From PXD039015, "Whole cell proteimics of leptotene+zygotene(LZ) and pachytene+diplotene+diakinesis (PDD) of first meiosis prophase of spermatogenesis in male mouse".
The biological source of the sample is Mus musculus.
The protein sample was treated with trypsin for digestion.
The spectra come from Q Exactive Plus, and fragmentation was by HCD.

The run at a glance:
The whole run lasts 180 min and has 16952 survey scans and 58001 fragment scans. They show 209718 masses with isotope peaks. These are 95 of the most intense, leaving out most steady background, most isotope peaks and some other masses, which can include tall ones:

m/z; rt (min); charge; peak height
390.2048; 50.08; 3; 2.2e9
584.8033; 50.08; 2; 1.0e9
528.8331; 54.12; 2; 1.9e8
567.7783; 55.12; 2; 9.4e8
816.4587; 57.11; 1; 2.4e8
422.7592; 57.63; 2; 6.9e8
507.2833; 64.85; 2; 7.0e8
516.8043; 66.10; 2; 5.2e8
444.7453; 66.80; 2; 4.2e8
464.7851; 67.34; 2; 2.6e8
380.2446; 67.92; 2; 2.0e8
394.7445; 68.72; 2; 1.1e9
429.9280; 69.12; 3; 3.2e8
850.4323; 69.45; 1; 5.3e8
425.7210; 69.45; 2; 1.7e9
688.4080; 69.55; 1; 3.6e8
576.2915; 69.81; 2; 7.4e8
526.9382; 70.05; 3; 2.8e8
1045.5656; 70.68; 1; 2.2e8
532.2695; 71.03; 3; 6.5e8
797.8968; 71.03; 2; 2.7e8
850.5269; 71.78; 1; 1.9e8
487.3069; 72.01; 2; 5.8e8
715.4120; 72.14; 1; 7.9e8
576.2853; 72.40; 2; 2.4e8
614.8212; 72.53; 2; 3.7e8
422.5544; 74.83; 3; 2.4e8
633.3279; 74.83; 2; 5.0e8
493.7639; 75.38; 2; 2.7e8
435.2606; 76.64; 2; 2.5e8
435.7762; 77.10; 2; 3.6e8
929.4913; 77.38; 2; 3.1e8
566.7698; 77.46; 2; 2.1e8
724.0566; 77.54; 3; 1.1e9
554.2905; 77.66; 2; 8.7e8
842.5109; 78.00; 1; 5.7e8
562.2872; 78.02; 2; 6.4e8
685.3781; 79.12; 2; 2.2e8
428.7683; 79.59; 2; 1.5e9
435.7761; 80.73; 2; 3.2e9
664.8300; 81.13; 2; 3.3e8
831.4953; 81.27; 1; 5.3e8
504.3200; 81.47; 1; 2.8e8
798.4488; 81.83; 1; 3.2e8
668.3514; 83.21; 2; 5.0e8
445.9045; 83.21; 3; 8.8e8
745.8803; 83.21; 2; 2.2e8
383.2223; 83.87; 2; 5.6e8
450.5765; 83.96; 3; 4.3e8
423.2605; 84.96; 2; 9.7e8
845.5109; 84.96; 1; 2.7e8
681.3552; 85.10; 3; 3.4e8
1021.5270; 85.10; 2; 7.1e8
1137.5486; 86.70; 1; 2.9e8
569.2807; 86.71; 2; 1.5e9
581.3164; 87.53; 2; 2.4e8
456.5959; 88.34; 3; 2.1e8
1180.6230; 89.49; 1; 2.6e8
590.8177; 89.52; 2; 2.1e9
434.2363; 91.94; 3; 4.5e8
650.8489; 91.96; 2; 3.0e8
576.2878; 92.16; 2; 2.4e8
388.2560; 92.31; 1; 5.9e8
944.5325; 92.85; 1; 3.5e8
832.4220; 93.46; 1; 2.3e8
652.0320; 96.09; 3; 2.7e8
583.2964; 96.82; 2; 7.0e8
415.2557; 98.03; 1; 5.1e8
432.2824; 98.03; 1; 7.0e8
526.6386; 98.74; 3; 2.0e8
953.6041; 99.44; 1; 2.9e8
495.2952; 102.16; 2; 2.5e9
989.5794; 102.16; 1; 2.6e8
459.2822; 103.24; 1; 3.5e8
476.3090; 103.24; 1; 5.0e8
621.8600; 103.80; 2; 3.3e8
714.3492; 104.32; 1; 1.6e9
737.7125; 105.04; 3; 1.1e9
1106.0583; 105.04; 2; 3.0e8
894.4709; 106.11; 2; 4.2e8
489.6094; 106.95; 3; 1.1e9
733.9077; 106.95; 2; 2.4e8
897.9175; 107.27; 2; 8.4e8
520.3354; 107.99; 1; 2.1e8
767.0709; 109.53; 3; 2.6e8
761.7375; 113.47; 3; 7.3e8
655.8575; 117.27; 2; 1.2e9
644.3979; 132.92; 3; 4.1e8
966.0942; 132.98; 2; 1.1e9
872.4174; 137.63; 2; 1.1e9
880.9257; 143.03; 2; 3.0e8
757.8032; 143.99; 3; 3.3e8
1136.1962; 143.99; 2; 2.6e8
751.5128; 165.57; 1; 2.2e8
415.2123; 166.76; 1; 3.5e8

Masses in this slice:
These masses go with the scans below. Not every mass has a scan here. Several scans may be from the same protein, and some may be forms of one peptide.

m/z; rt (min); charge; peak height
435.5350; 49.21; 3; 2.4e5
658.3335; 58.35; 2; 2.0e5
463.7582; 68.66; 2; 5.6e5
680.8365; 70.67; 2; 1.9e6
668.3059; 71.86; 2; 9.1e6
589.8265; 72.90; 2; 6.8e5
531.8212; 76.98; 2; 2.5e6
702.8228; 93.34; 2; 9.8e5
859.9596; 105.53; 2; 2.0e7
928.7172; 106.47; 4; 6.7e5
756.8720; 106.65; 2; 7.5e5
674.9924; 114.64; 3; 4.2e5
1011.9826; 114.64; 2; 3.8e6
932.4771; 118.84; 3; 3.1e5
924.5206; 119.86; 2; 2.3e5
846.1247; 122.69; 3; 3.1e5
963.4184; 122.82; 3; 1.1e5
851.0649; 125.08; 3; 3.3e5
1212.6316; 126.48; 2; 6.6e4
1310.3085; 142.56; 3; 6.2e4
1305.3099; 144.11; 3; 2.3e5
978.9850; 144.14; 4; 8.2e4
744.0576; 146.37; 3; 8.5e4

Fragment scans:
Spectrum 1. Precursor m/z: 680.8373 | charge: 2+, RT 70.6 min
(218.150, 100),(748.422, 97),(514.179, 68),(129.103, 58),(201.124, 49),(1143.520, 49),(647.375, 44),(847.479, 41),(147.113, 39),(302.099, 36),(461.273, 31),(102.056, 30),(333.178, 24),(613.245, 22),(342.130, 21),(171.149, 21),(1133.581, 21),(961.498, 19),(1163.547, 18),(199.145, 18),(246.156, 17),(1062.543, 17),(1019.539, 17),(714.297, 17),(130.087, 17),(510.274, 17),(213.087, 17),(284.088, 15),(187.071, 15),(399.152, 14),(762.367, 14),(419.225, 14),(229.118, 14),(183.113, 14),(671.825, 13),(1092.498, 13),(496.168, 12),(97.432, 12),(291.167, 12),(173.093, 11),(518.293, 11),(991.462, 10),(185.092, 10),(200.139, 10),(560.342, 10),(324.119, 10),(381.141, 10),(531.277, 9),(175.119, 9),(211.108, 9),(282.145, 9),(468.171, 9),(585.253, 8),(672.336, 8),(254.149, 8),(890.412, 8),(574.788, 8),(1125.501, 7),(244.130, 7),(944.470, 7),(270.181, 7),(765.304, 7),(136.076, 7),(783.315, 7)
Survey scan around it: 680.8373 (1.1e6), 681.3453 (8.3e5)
ID: ET(-18.01)EGDVTSVKDAK [45%]; E(-18.01)TEGDVTSVKDAK [30%]; ETE(-18.01)GDVTSVKDAK [10%]
The fragments leave the site open.
Protein: T-complex protein 1 subunit theta (Cct8, P42932)
Assignments, taking the likeliest candidate: a1 = 102.06; y1-H2O = 129.10; y1-NH3 = 130.09; y1 = 147.11; a2 = 185.09; EG internal = 187.07; y2-H2O = 200.14; y2-NH3 = 201.12; b2 = 213.09; y2 = 218.15; KD internal = 244.13; EGD-H2O internal = 284.09; EGD internal = 302.10; b3-H2O = 324.12; y3 = 333.18; b3 = 342.13; b4-H2O = 381.14; b4 = 399.15; y4 = 461.27; b5-H2O = 496.17; y10²⁺ = 510.27; b5 = 514.18; y5 = 560.34; a6 = 585.25; b6 = 613.25; y6 = 647.38; precursor-H2O²⁺ = 671.83; b7 = 714.30; y7 = 748.42; b8-H2O = 783.32; y10 = 1019.54; b11-H2O = 1125.50; b11 = 1143.52

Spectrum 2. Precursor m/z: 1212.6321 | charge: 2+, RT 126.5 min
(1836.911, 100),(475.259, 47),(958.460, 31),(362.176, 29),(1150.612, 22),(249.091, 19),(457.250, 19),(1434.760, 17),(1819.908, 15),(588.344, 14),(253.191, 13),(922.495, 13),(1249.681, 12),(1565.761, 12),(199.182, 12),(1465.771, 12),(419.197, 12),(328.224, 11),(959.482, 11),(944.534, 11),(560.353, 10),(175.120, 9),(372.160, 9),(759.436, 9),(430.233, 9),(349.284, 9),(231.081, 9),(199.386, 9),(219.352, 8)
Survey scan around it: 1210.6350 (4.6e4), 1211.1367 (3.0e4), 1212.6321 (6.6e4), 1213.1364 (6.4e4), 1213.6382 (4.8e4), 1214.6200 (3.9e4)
ID: IITM(+15.99)LPSSMNAVEVYSGANGILK [90%]
Protein: 3-hydroxyisobutyrate dehydrogenase, mitochondrial (Hibadh, Q99L13)
Assignments: a2 = 199.18; TM(+15.99)-H2O internal = 231.08; TM(+15.99) internal = 249.09; b3 = 328.22; ITM(+15.99) internal = 362.18; b4-H2O = 457.25; b4 = 475.26; b5 = 588.34; y8 = 759.44; y9 = 922.50; y11 = 1150.61; y12 = 1249.68; y14 = 1434.76; y18 = 1836.91

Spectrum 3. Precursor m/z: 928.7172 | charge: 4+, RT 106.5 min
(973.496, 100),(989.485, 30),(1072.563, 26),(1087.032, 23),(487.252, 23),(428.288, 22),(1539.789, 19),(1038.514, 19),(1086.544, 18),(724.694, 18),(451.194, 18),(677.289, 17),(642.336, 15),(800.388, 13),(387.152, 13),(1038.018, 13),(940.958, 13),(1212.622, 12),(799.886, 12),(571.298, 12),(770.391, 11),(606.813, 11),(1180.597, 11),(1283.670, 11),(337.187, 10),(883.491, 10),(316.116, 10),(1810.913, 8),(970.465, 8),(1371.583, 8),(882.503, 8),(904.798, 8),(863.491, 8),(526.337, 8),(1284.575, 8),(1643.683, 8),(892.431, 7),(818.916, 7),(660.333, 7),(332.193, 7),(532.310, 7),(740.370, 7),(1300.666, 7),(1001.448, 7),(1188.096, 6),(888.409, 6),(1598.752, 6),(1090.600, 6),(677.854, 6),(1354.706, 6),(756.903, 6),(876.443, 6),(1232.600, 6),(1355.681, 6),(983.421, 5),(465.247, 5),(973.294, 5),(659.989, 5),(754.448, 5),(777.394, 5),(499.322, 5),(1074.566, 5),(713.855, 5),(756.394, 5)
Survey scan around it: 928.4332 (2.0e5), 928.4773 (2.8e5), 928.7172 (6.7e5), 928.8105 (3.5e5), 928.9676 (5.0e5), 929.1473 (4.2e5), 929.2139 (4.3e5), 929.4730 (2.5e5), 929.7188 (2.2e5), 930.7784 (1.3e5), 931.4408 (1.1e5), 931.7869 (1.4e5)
ID: EEETEAAIGAPPAAPEGPETKPVLM(+15.99)PLTEGPGAEGPR [60%]
Protein: Transcription intermediary factor 1-beta (Trim28, Q62318), if the peptide is right
Assignments: y8 = 740.37; y15²⁺ = 770.39; y16²⁺ = 818.92; y10 = 970.47; b10-H2O = 983.42; y19-NH3²⁺ = 989.49; b10 = 1001.45; y20-NH3²⁺ = 1038.02; y20-NH3²⁺ 13C = 1038.51; b22²⁺ = 1087.03; y12 = 1180.60; y23²⁺ = 1188.10; y15 = 1539.79
Probable second peptide in the scan: KGLQVDLQSDGAAAEDIVPSEQSLGQK/3 at m/z 928.47, with y3 = 332.19; b5 = 526.34; y5 = 532.31; b7 = 754.45; y8 = 876.44; b8 = 882.50; y9 = 973.50; y10 = 1072.56; b12 = 1212.62; b14 = 1354.71; b18 = 1810.91

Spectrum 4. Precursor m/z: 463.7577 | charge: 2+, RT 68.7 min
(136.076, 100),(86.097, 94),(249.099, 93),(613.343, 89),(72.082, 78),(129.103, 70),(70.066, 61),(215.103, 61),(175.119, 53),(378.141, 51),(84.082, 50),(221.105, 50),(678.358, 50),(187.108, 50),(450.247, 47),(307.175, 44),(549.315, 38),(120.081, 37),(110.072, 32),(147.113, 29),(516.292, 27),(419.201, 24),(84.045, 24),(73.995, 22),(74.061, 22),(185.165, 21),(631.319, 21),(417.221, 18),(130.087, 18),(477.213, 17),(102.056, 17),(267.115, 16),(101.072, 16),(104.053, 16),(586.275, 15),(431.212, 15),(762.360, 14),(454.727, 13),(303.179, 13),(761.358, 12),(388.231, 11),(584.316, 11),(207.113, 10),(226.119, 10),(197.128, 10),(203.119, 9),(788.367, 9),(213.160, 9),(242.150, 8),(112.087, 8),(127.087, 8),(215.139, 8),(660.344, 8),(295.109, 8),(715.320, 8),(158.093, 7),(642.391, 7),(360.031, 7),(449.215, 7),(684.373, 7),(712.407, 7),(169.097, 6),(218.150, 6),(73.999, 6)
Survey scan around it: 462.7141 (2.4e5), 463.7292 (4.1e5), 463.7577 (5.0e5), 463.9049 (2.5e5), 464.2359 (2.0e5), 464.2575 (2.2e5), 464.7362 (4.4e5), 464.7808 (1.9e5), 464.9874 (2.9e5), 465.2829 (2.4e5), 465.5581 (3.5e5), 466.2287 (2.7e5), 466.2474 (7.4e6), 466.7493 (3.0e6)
ID: DVVPQAAAR [99%]
Protein: Protein O-mannosyl-transferase 2 (Pomt2, Q8BGQ4)
Assignments: imm P = 70.07; imm V = 72.08; imm Q-NH3 = 84.05; imm Q = 101.07; imm R-NH3 = 112.09; y1-NH3 = 158.09; y1 = 175.12; a2 = 187.11; b2 = 215.10; y6²⁺ = 307.18; y4 = 388.23; y5 = 516.29; y6 = 613.34; y7 = 712.41

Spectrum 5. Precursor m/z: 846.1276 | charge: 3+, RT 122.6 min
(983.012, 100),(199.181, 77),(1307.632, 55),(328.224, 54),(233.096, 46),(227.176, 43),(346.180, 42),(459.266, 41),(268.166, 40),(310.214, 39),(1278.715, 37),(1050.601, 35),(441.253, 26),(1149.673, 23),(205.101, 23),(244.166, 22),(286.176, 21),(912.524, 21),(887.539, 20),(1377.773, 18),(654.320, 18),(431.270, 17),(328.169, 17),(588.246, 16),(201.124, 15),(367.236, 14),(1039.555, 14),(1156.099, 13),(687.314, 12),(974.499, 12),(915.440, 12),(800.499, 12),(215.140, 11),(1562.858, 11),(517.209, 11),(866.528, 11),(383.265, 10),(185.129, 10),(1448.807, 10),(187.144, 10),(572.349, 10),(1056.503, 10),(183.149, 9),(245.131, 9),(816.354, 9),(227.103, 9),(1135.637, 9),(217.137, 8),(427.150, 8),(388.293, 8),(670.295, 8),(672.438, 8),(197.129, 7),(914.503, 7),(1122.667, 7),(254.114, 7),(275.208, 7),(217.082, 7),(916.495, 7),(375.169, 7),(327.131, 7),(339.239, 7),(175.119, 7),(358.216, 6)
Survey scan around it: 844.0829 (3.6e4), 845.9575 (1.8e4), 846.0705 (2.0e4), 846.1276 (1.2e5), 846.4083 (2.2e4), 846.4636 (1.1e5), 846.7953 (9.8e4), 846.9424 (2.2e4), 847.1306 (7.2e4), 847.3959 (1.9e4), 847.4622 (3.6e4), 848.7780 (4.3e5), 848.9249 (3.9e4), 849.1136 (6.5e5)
ID: IITMLPSSMNAVEVYSGANGILKK [99%]
Protein: 3-hydroxyisobutyrate dehydrogenase, mitochondrial (Hibadh, Q99L13)
Assignments: IT-CO internal = 187.14; IT-H2O internal = 197.13; a2 = 199.18; TM-CO internal = 205.10; IT internal = 215.14; ML-CO internal = 217.14; b2 = 227.18; TM internal = 233.10; ML internal = 245.13; y2 = 275.21; b3-H2O = 310.21; ITM-H2O internal = 328.17; b3 = 328.22; ITM internal = 346.18; y3 = 388.29; a4 = 431.27; b4-H2O = 441.25; b4 = 459.27; PSSMN internal = 517.21; b5 = 572.35; PSSMNA internal = 588.25; y6 = 672.44; y8 = 800.50; y9 = 887.54; b9 = 974.50; y19²⁺ = 983.01; y20²⁺ = 1039.56; y10 = 1050.60; y11 = 1149.67; y12 = 1278.72; y13 = 1377.77; y14 = 1448.81; y15 = 1562.86

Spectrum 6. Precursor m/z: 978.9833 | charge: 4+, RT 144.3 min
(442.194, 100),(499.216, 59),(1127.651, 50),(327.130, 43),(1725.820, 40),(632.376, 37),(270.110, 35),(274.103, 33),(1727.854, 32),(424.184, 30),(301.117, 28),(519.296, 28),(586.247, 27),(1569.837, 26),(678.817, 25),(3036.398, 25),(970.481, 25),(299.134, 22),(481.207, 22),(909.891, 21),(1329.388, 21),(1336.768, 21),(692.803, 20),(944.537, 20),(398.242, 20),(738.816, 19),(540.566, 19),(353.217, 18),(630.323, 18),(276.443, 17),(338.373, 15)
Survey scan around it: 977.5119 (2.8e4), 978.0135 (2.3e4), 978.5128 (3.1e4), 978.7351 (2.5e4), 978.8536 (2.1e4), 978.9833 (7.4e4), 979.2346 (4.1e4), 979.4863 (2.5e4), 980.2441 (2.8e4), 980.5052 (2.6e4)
ID: MNDAFGDTKFSAVLVEPPPLNLPSAGLSSQELSGPGDGP isolated at M+1 [50%]; MNDAFGDTKFSAVLVEPPPLN(+0.98)LPSAGLSSQELSGPGDGP [10%]
The 1 Da shift has two readings: isotope or deamidation.
Protein: Transcription intermediary factor 1-beta (Trim28, Q62318), if the peptide is right
Assignments, taking the likeliest candidate: y3-H2O = 270.11; GDT internal = 274.10; SGPG internal = 299.13; NDA internal = 301.12; y4-H2O = 327.13; y5-H2O = 424.18; y5 = 442.19; y6-H2O = 481.21; y6 = 499.22; PPPLN internal = 519.30; y7 = 586.25; PPPLNL internal = 632.38; b16 = 1725.82

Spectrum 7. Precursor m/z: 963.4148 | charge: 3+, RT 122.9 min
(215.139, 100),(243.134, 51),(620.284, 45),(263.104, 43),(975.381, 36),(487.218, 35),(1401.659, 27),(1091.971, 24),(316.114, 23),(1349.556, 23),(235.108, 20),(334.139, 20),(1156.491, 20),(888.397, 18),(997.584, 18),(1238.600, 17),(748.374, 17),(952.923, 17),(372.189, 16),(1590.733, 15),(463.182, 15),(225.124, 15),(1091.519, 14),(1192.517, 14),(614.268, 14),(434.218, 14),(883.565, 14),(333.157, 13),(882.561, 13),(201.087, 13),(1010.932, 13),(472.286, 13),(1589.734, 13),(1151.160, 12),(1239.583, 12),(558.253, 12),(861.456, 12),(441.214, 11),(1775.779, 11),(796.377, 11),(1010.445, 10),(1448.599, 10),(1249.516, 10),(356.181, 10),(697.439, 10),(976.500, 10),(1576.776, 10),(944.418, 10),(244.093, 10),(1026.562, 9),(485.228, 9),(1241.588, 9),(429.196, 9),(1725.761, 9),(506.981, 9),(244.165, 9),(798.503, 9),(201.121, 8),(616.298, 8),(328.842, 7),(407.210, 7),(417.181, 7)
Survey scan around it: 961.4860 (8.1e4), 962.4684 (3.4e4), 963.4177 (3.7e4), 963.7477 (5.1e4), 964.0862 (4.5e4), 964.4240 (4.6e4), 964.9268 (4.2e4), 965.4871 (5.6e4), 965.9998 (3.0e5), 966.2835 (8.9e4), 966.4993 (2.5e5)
ID: ELFDAEYDEGESTYFDDLKGEMQR isolated at M+1 [99%]
Protein: MKIAA0187 protein (Bms1, Q6ZQH0)
Assignments: AE internal = 201.09; a2 = 215.14; b2-H2O = 225.12; FD-CO internal = 235.11; b2 = 243.13; FD internal = 263.10; DAE internal = 316.11; FDA internal = 334.14; b3-H2O = 372.19; y3 = 434.22; FDAE internal = 463.18; b4-H2O = 487.22; b5-H2O = 558.25; y5 = 620.28; y6 = 748.37; y7 = 861.46; y15²⁺ = 888.40; y16-NH3²⁺ = 944.42; y16²⁺ = 952.92; y8 = 976.50; y17²⁺ = 1010.45; y9 = 1091.52; y18²⁺ = 1091.97; y19²⁺ = 1156.49; y10 = 1238.60; y21²⁺ = 1249.52; y11 = 1401.66; y13 = 1589.73; y13 13C = 1590.73; y15 = 1775.78

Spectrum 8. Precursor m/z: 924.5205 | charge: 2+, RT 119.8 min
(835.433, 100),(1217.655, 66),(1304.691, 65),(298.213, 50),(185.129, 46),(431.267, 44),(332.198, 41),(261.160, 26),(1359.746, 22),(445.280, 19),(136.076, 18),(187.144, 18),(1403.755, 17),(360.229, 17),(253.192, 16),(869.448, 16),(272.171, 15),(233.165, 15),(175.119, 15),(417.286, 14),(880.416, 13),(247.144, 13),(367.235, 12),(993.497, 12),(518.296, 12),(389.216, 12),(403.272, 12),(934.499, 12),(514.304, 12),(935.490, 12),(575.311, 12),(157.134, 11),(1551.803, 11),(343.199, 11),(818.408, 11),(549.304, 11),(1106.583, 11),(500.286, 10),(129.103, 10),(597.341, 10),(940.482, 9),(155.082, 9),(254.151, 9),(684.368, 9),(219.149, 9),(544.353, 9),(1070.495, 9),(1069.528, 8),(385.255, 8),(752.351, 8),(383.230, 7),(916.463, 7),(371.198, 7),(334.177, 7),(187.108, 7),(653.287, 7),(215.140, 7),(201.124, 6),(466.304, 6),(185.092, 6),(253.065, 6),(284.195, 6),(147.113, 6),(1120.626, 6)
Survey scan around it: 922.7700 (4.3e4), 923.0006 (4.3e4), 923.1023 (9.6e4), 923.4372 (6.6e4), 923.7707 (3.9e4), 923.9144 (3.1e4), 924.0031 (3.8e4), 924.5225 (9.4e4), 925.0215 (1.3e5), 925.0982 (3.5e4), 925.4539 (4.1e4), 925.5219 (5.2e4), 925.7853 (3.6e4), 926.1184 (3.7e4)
ID: IAIFVSPSVVPYSVQNK [99%]
Protein: Tip-associated protein (Nxf2, Q4ZGD8)
Assignments: y1-H2O = 129.10; imm Y = 136.08; y1 = 147.11; a2 = 157.13; SP internal = 185.09; b2 = 185.13; VS internal = 187.11; FV-CO internal = 219.15; FV internal = 247.14; y2 = 261.16; b3 = 298.21; AIF internal = 332.20; FVS internal = 334.18; IFV internal = 360.23; PSVV internal = 383.23; y3 = 389.22; a4 = 417.29; AIFV internal = 431.27; b4 = 445.28; b5 = 544.35; y5 = 575.31; y7-NH3 = 818.41; y7 = 835.43; y8 = 934.50; y11 = 1217.66; y12 = 1304.69; y13 = 1403.76

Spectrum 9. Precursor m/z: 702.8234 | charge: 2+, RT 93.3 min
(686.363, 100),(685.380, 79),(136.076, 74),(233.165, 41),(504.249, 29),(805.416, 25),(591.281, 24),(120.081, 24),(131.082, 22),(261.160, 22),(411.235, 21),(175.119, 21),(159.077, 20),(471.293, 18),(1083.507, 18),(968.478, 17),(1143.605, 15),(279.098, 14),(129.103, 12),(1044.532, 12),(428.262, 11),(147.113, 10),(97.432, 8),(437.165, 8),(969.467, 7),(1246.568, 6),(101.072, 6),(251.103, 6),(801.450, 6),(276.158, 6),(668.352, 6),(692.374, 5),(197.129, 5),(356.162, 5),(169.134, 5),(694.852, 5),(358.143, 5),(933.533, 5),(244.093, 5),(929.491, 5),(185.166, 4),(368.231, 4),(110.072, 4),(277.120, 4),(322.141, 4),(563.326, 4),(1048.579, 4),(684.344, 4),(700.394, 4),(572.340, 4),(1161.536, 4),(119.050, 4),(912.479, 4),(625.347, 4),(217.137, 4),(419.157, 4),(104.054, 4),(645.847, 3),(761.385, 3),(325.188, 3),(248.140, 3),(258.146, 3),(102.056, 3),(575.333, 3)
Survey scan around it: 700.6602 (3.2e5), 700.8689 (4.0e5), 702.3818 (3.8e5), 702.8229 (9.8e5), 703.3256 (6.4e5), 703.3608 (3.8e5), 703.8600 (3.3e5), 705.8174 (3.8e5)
ID: SAYDYTISPMEK [99%]
Protein: Deoxyuridine 5'-triphosphate nucleotidohydrolase (Dut, Q9CQ43)
Assignments: imm E = 102.06; imm M = 104.05; y1-H2O = 129.10; a2 = 131.08; imm Y = 136.08; y1 = 147.11; b2 = 159.08; YD-CO internal = 251.10; y2-H2O = 258.15; y2 = 276.16; YD internal = 279.10; b3 = 322.14; PME internal = 358.14; b4-H2O = 419.16; b4 = 437.17; y4 = 504.25; y5 = 591.28; y7 = 805.42; y8 = 968.48; y9 = 1083.51; y10 = 1246.57

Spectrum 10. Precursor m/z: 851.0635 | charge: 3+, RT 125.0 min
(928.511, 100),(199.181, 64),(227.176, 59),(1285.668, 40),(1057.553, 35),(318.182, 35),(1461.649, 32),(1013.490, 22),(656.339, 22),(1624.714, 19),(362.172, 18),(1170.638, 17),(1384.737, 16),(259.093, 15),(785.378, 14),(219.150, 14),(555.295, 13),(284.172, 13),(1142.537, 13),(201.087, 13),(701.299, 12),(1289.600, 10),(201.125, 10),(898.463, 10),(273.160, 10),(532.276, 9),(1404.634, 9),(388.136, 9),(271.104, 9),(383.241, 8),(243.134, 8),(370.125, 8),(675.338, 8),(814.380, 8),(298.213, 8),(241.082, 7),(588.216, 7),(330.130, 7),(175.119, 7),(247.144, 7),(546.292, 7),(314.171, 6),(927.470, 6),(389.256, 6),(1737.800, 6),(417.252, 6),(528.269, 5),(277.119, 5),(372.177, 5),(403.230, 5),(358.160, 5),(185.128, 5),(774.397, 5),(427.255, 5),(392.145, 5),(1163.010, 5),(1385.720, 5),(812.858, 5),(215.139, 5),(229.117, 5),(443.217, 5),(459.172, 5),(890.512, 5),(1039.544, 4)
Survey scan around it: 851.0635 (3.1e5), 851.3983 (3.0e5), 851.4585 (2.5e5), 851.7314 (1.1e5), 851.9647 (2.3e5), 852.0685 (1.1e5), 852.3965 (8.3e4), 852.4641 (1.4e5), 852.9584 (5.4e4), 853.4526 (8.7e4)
ID: ILAEEEELYGDFEDLETGDVHK [99%]
Protein: MKIAA0187 protein (Bms1, Q6ZQH0)
Assignments: LA internal = 185.13; a2 = 199.18; AE internal = 201.09; DL-CO internal = 201.13; EL-CO internal = 215.14; b2 = 227.18; DL internal = 229.12; EE-H2O internal = 241.08; EL internal = 243.13; EE internal = 259.09; FE internal = 277.12; y2 = 284.17; b3 = 298.21; LAE internal = 314.17; AEE internal = 330.13; EDL internal = 358.16; EEE-H2O internal = 370.13; EEL internal = 372.18; y3 = 383.24; EEE internal = 388.14; DFE internal = 392.15; b4 = 427.26; LAEE internal = 443.22; AEEE internal = 459.17; y5 = 555.30; y6 = 656.34; y7 = 785.38; y14²⁺ = 812.86; b7 = 814.38; y8 = 898.46; b8 = 927.47; y9 = 1013.49; y10 = 1142.54; y20²⁺ = 1163.01; y11 = 1289.60; y12 = 1404.63; y13 = 1461.65; y14 = 1624.71; y15 = 1737.80

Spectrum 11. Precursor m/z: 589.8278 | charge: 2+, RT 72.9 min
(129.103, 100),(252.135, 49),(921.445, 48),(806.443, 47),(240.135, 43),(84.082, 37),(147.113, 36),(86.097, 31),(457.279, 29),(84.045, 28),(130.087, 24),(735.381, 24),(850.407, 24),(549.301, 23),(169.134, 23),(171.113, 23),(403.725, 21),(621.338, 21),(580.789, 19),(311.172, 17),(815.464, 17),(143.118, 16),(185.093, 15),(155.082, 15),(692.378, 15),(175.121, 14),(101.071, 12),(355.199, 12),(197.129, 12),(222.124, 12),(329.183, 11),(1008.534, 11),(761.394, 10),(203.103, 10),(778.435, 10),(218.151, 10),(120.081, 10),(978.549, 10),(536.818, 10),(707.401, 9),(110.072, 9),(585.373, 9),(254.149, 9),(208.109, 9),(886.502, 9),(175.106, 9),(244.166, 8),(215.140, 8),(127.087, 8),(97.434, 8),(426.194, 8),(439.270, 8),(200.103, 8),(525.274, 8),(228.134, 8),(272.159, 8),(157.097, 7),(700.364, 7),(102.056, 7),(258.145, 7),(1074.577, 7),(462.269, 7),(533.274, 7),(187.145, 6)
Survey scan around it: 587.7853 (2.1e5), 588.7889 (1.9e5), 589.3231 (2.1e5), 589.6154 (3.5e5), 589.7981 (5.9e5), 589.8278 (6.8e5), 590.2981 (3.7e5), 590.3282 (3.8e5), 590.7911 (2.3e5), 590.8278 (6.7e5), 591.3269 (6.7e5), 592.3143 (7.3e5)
ID: VATTPGAATYVK [90%]
Protein: BRCA2-interacting transcriptional repressor EMSY (Emsy, Q8BMB0)
Assignments: imm K-NH3 = 84.08; y1-H2O = 129.10; y1-NH3 = 130.09; a2 = 143.12; y1 = 147.11; b2 = 171.11; a3 = 244.17; b3-H2O = 254.15; b3 = 272.16; y7²⁺ = 355.20; y8²⁺ = 403.73; y8 = 806.44; y10 = 1008.53
Probable second peptide in the scan: EKADWSSLSR/2 at m/z 589.80, with y1 = 175.12; b2 = 258.15; b3 = 329.18; y4 = 462.27; y5 = 549.30; y6 = 735.38; y7 = 850.41; y8 = 921.45

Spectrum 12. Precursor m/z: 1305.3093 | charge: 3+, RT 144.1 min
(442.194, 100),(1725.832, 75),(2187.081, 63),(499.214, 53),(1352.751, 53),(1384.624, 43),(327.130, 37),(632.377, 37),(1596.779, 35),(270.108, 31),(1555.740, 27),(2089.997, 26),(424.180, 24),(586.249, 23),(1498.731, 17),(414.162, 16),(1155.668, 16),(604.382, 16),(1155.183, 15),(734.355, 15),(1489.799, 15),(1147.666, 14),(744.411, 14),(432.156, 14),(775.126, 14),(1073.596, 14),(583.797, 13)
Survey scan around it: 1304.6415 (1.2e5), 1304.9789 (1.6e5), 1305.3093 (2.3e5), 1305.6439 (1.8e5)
ID: MNDAFGDTKFSAVLVEPPPLNLPSAGLSSQELSGPGDGP isolated at M+2 [50%]; MNDAFGDTKFSAVLVEPPPLN(+0.98)LPSAGLSSQELSGPGDGP isolated at M+1 [10%]
The 1 Da shift has two readings: isotope or deamidation.
Protein: Transcription intermediary factor 1-beta (Trim28, Q62318), if the peptide is right
Assignments, taking the likeliest candidate: y3-H2O = 270.11; y4-H2O = 327.13; y5-H2O = 424.18; b4 = 432.16; y5 = 442.19; y6 = 499.21; y7 = 586.25; PPPLNL internal = 632.38; b13 = 1384.62; y17 = 1555.74; b15 = 1596.78; b16 = 1725.83; y23 = 2187.08

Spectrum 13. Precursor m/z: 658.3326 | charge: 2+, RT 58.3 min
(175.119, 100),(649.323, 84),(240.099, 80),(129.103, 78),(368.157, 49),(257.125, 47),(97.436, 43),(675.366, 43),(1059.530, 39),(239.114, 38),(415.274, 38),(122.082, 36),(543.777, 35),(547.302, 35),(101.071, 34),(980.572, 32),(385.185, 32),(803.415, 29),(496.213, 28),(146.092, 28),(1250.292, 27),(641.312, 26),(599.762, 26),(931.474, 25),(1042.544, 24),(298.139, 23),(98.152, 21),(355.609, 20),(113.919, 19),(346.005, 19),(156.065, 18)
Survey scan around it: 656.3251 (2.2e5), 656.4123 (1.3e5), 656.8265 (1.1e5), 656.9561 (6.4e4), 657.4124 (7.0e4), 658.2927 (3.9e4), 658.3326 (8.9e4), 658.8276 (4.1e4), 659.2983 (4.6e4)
ID: QQQQQQQMLR [99%]
Protein: Mediator of RNA polymerase II transcription subunit 12 (Med12, A2AGH6)
Assignments: a1 = 101.07; y1 = 175.12; b2-H2O = 239.11; b2-NH3 = 240.10; b2 = 257.13; b3-NH3 = 368.16; b3 = 385.19; b4-NH3 = 496.21; y4 = 547.30; b5 = 641.31; precursor-H2O²⁺ = 649.32; y5 = 675.37; y6 = 803.42; y7 = 931.47; y8 = 1059.53

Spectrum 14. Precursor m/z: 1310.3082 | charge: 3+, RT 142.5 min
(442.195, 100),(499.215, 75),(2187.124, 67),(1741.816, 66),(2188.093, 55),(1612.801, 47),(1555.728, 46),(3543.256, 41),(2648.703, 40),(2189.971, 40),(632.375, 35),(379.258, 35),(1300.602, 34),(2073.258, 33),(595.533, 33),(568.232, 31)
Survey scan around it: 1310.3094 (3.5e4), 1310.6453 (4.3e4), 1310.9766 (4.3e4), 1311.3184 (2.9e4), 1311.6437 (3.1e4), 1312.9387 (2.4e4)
ID: M(+15.99)NDAFGDTKFSAVLVEPPPLNLPSAGLSSQELSGPGDGP isolated at M+1 [55%]
Protein: Transcription intermediary factor 1-beta (Trim28, Q62318), if the peptide is right
Assignments: y5 = 442.20; y6 = 499.22; y7-H2O = 568.23; PPPLNL internal = 632.38; y14 = 1300.60; y17 = 1555.73; b16 = 1741.82

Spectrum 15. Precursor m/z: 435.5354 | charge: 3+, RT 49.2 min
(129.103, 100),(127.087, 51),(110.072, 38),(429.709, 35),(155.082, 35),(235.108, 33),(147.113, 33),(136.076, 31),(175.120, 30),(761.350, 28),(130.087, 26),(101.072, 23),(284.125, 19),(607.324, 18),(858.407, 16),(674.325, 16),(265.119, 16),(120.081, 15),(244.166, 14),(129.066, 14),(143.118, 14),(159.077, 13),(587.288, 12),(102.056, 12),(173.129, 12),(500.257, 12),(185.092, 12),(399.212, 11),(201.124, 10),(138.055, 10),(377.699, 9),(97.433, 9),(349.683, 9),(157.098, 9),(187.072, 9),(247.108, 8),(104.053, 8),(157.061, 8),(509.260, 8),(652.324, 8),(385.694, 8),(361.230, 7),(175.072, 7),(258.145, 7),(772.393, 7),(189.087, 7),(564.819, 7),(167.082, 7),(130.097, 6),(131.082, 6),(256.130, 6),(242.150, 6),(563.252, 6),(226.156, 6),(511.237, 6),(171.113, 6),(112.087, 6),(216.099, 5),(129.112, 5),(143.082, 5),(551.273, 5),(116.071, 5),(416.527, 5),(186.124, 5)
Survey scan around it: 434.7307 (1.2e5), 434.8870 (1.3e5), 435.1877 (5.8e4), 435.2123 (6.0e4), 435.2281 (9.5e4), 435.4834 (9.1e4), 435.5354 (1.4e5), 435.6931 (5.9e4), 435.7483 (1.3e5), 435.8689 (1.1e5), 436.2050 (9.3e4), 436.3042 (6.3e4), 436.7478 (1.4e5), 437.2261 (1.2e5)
ID: GPEYPSSSTSHR [99%]
Protein: ADP-ribosylation factor-binding protein GGA3 (Gga3, Q8BMI3)
Assignments: imm E = 102.06; imm H = 110.07; imm R-NH3 = 112.09; a2 = 127.09; imm R = 129.11; imm Y = 136.08; b2 = 155.08; y1 = 175.12; a3 = 256.13; b3 = 284.13; y3 = 399.21; y11³⁺ = 416.53; y8²⁺ = 429.71; y4 = 500.26; y9²⁺ = 511.24; y5 = 587.29; y6 = 674.33; y7 = 761.35; y8 = 858.41

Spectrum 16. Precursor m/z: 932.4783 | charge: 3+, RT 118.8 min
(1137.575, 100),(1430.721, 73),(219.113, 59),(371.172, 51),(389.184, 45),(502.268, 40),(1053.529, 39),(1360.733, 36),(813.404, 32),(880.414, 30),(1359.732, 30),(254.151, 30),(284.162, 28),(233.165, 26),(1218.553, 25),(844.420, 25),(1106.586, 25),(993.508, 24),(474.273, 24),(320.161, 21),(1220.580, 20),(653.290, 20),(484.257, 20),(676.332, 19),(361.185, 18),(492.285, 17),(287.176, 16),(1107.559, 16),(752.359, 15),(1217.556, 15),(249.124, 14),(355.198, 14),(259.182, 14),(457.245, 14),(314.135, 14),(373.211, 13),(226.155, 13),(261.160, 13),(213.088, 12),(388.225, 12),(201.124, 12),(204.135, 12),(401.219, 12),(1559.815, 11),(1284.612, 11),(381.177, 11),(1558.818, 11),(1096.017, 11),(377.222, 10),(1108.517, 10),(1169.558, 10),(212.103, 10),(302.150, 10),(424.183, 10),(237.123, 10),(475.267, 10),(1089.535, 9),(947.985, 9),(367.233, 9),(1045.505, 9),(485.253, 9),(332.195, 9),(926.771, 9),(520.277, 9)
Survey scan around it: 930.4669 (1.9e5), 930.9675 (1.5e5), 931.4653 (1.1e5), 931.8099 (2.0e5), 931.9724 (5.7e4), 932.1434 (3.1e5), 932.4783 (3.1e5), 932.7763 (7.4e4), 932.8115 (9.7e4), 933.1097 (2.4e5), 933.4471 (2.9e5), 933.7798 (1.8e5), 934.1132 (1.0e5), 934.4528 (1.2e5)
ID: AFTSLPAPDTSFKPLLSEEQQEMVK isolated at M+2 [90%]
Protein: Tip-associated protein (Nxf2, Q4ZGD8)
Assignments: b2 = 219.11; b3-H2O = 302.15; PDT internal = 314.14; b3 = 320.16; y3 = 377.22; PAPD internal = 381.18; b4-H2O = 389.18; a5 = 492.29; b5-H2O = 502.27; b5 = 520.28; PDTSFK internal = 676.33; y18²⁺ = 1053.53; y20²⁺ = 1137.58; y10 = 1220.58; y12 = 1430.72; y13 = 1558.82; y13 13C = 1559.82

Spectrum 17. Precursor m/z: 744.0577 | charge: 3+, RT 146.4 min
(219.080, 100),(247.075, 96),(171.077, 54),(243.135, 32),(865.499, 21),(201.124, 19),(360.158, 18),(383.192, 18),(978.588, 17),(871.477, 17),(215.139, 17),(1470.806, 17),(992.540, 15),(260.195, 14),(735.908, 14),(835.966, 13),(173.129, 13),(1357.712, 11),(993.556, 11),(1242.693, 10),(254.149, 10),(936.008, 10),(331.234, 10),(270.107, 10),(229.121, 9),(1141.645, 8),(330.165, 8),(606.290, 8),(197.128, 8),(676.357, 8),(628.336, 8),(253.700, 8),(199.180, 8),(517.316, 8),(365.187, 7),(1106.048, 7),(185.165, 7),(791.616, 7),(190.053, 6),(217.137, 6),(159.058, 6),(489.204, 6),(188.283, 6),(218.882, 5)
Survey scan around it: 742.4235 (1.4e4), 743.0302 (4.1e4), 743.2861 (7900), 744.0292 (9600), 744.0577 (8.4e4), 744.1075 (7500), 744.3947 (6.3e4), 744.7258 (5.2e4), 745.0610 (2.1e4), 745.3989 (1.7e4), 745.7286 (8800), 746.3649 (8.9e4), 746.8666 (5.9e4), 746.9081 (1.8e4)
ID: DMLEASILDTYLGKYWAIK [99%]
Protein: T-complex protein 1 subunit theta (Cct8, P42932)
Assignments: SI-CO internal = 173.13; SI internal = 201.12; LE-CO internal = 215.14; a2 = 219.08; LD internal = 229.12; LE internal = 243.14; b2 = 247.08; y2 = 260.20; LDT internal = 330.17; y3 = 331.23; b3 = 360.16; b4 = 489.20; y4 = 517.32; y12²⁺ = 735.91; y14²⁺ = 835.97; y7 = 865.50; y15²⁺ = 871.48; y16²⁺ = 936.01; y8 = 978.59; y17²⁺ = 992.54; y9 = 1141.65; y10 = 1242.69; y11 = 1357.71; y12 = 1470.81

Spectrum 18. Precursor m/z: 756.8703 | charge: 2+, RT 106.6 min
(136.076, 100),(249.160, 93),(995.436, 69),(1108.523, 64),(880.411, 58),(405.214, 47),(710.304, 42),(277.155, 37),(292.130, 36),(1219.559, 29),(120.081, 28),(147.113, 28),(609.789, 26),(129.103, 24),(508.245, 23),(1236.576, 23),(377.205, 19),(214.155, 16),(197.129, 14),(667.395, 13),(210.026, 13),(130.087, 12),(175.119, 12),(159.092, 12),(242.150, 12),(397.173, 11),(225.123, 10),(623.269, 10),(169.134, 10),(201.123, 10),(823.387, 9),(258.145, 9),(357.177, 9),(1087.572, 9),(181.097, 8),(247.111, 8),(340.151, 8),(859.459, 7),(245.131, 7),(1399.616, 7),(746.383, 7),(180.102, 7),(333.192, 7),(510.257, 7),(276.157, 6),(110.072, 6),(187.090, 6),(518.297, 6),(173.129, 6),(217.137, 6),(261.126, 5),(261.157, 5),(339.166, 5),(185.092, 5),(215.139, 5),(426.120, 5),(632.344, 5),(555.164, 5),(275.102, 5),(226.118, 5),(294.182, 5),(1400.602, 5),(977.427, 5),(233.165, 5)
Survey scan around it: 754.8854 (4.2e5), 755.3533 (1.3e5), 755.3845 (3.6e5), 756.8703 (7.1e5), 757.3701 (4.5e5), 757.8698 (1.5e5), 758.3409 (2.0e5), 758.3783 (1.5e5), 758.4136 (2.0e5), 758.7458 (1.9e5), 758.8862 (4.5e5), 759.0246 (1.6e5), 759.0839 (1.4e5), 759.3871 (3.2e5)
ID: LYQLDGLSDMTEK [99%]
Protein: Tip-associated protein (Nxf2, Q4ZGD8)
Assignments: y1-H2O = 129.10; y1-NH3 = 130.09; imm Y = 136.08; y1 = 147.11; LS-CO internal = 173.13; LS internal = 201.12; QL-CO internal = 214.16; QL internal = 242.15; a2 = 249.16; y2-H2O = 258.15; y2 = 276.16; b2 = 277.16; YQ internal = 292.13; QLD internal = 357.18; y3 = 377.21; b3 = 405.21; y4 = 508.25; b4 = 518.30; y11-H2O²⁺ = 609.79; y5 = 623.27; y6 = 710.30; y7 = 823.39; y8 = 880.41; y9-H2O = 977.43; y9 = 995.44; y10 = 1108.52; b11-H2O = 1219.56; y11 = 1236.58

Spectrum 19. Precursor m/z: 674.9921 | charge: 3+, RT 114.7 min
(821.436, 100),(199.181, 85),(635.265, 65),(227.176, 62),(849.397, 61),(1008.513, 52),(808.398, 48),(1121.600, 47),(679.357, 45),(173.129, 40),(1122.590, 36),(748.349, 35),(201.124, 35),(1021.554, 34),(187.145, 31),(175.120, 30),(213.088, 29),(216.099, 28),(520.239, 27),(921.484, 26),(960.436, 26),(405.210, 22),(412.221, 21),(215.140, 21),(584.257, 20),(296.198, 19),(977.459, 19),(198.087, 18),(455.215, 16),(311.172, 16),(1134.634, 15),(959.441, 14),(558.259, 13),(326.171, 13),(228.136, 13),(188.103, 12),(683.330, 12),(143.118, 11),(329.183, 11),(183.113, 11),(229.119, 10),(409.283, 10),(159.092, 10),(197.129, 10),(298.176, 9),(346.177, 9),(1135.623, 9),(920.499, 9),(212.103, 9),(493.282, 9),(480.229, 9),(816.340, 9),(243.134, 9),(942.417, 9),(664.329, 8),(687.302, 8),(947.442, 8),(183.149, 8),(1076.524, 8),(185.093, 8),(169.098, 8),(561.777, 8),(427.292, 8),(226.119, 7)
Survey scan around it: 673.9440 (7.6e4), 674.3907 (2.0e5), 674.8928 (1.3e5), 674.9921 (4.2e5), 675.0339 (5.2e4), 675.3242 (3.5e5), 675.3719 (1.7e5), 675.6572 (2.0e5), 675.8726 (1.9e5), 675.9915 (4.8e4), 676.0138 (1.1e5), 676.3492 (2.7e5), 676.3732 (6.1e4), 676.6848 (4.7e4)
ID: ISYPDLEEVQTLDDTER [99%]
Protein: Deoxyuridine 5'-triphosphate nucleotidohydrolase (Dut, Q9CQ43)
Assignments: a2 = 173.13; y1 = 175.12; b2-H2O = 183.11; b2 = 201.12; VQT-H2O internal = 311.17; PDL internal = 326.17; VQT internal = 329.18; b3-H2O = 346.18; y3 = 405.21; PDLE internal = 455.22; y8-H2O²⁺ = 480.23; y4 = 520.24; b5-H2O = 558.26; PDLEE internal = 584.26; y5 = 635.27; PDLEEV internal = 683.33; y6 = 748.35; y7 = 849.40; b8 = 947.44; y8-H2O = 959.44; y8-NH3 = 960.44; y8 = 977.46; y9 = 1076.52
Probable second peptide in the scan: LILSLEGGYNLR/2 at m/z 674.39, with b2 = 227.18; b4 = 427.29; y6 = 679.36; y7 = 808.40; y8 = 921.48; y9 = 1008.51; y10 = 1121.60

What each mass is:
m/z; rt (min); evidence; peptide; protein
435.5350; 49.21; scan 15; GPEYPSSSTSHR; Gga3
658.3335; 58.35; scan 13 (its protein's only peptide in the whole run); QQQQQQQMLR; Med12 (rests on one peptide)
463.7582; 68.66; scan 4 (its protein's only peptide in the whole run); DVVPQAAAR; Pomt2 (rests on one peptide)
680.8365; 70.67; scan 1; ET(-18.01)EGDVTSVKDAK (site uncertain); Cct8
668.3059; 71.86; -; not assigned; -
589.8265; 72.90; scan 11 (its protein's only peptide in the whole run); VATTPGAATYVK; Emsy (rests on one peptide)
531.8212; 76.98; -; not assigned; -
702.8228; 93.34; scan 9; SAYDYTISPMEK; Dut
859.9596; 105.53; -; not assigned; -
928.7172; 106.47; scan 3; EEETEAAIGAPPAAPEGPETKPVLM(+15.99)PLTEGPGAEGPR (uncertain); Trim28, if the peptide is right
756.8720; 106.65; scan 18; LYQLDGLSDMTEK; Nxf2
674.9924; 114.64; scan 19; ISYPDLEEVQTLDDTER; Dut
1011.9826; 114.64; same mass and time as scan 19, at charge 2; ISYPDLEEVQTLDDTER; Dut
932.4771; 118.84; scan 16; AFTSLPAPDTSFKPLLSEEQQEMVK isolated at M+2; Nxf2
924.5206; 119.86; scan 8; IAIFVSPSVVPYSVQNK; Nxf2
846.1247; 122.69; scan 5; IITMLPSSMNAVEVYSGANGILKK; Hibadh
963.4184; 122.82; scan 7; ELFDAEYDEGESTYFDDLKGEMQR isolated at M+1; Bms1
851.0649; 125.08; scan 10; ILAEEEELYGDFEDLETGDVHK; Bms1
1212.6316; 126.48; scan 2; IITM(+15.99)LPSSMNAVEVYSGANGILK; Hibadh
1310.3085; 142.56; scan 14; M(+15.99)NDAFGDTKFSAVLVEPPPLNLPSAGLSSQELSGPGDGP isolated at M+1 (uncertain); Trim28, if the peptide is right
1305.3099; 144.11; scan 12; MNDAFGDTKFSAVLVEPPPLNLPSAGLSSQELSGPGDGP isolated at M+2 (only a guess); Trim28, if the peptide is right
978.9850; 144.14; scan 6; MNDAFGDTKFSAVLVEPPPLNLPSAGLSSQELSGPGDGP isolated at M+1 (only a guess); Trim28, if the peptide is right
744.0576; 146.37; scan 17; DMLEASILDTYLGKYWAIK; Cct8

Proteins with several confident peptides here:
- Scans 1 and 17: 2 peptides of T-complex protein 1 subunit theta (Cct8, P42932). These scans cover residues 226-238 and 491-509 of its 548 residues.
- Scans 2 and 5: 2 peptides of 3-hydroxyisobutyrate dehydrogenase, mitochondrial (Hibadh, Q99L13). These scans cover residues 98-121 of its 335 residues.
- Scans 7 and 10: 2 peptides of MKIAA0187 protein (Bms1, Q6ZQH0). These scans cover residues 778-799 and 841-864 of its 1287 residues.
- Scans 8, 16 and 18: 3 peptides of Tip-associated protein (Nxf2, Q4ZGD8). These scans cover residues 193-209, 283-295 and 621-645 of its 691 residues.
- Scans 9 and 19: 2 peptides of Deoxyuridine 5'-triphosphate nucleotidohydrolase (Dut, Q9CQ43). These scans cover residues 50-61 and 135-151 of its 162 residues.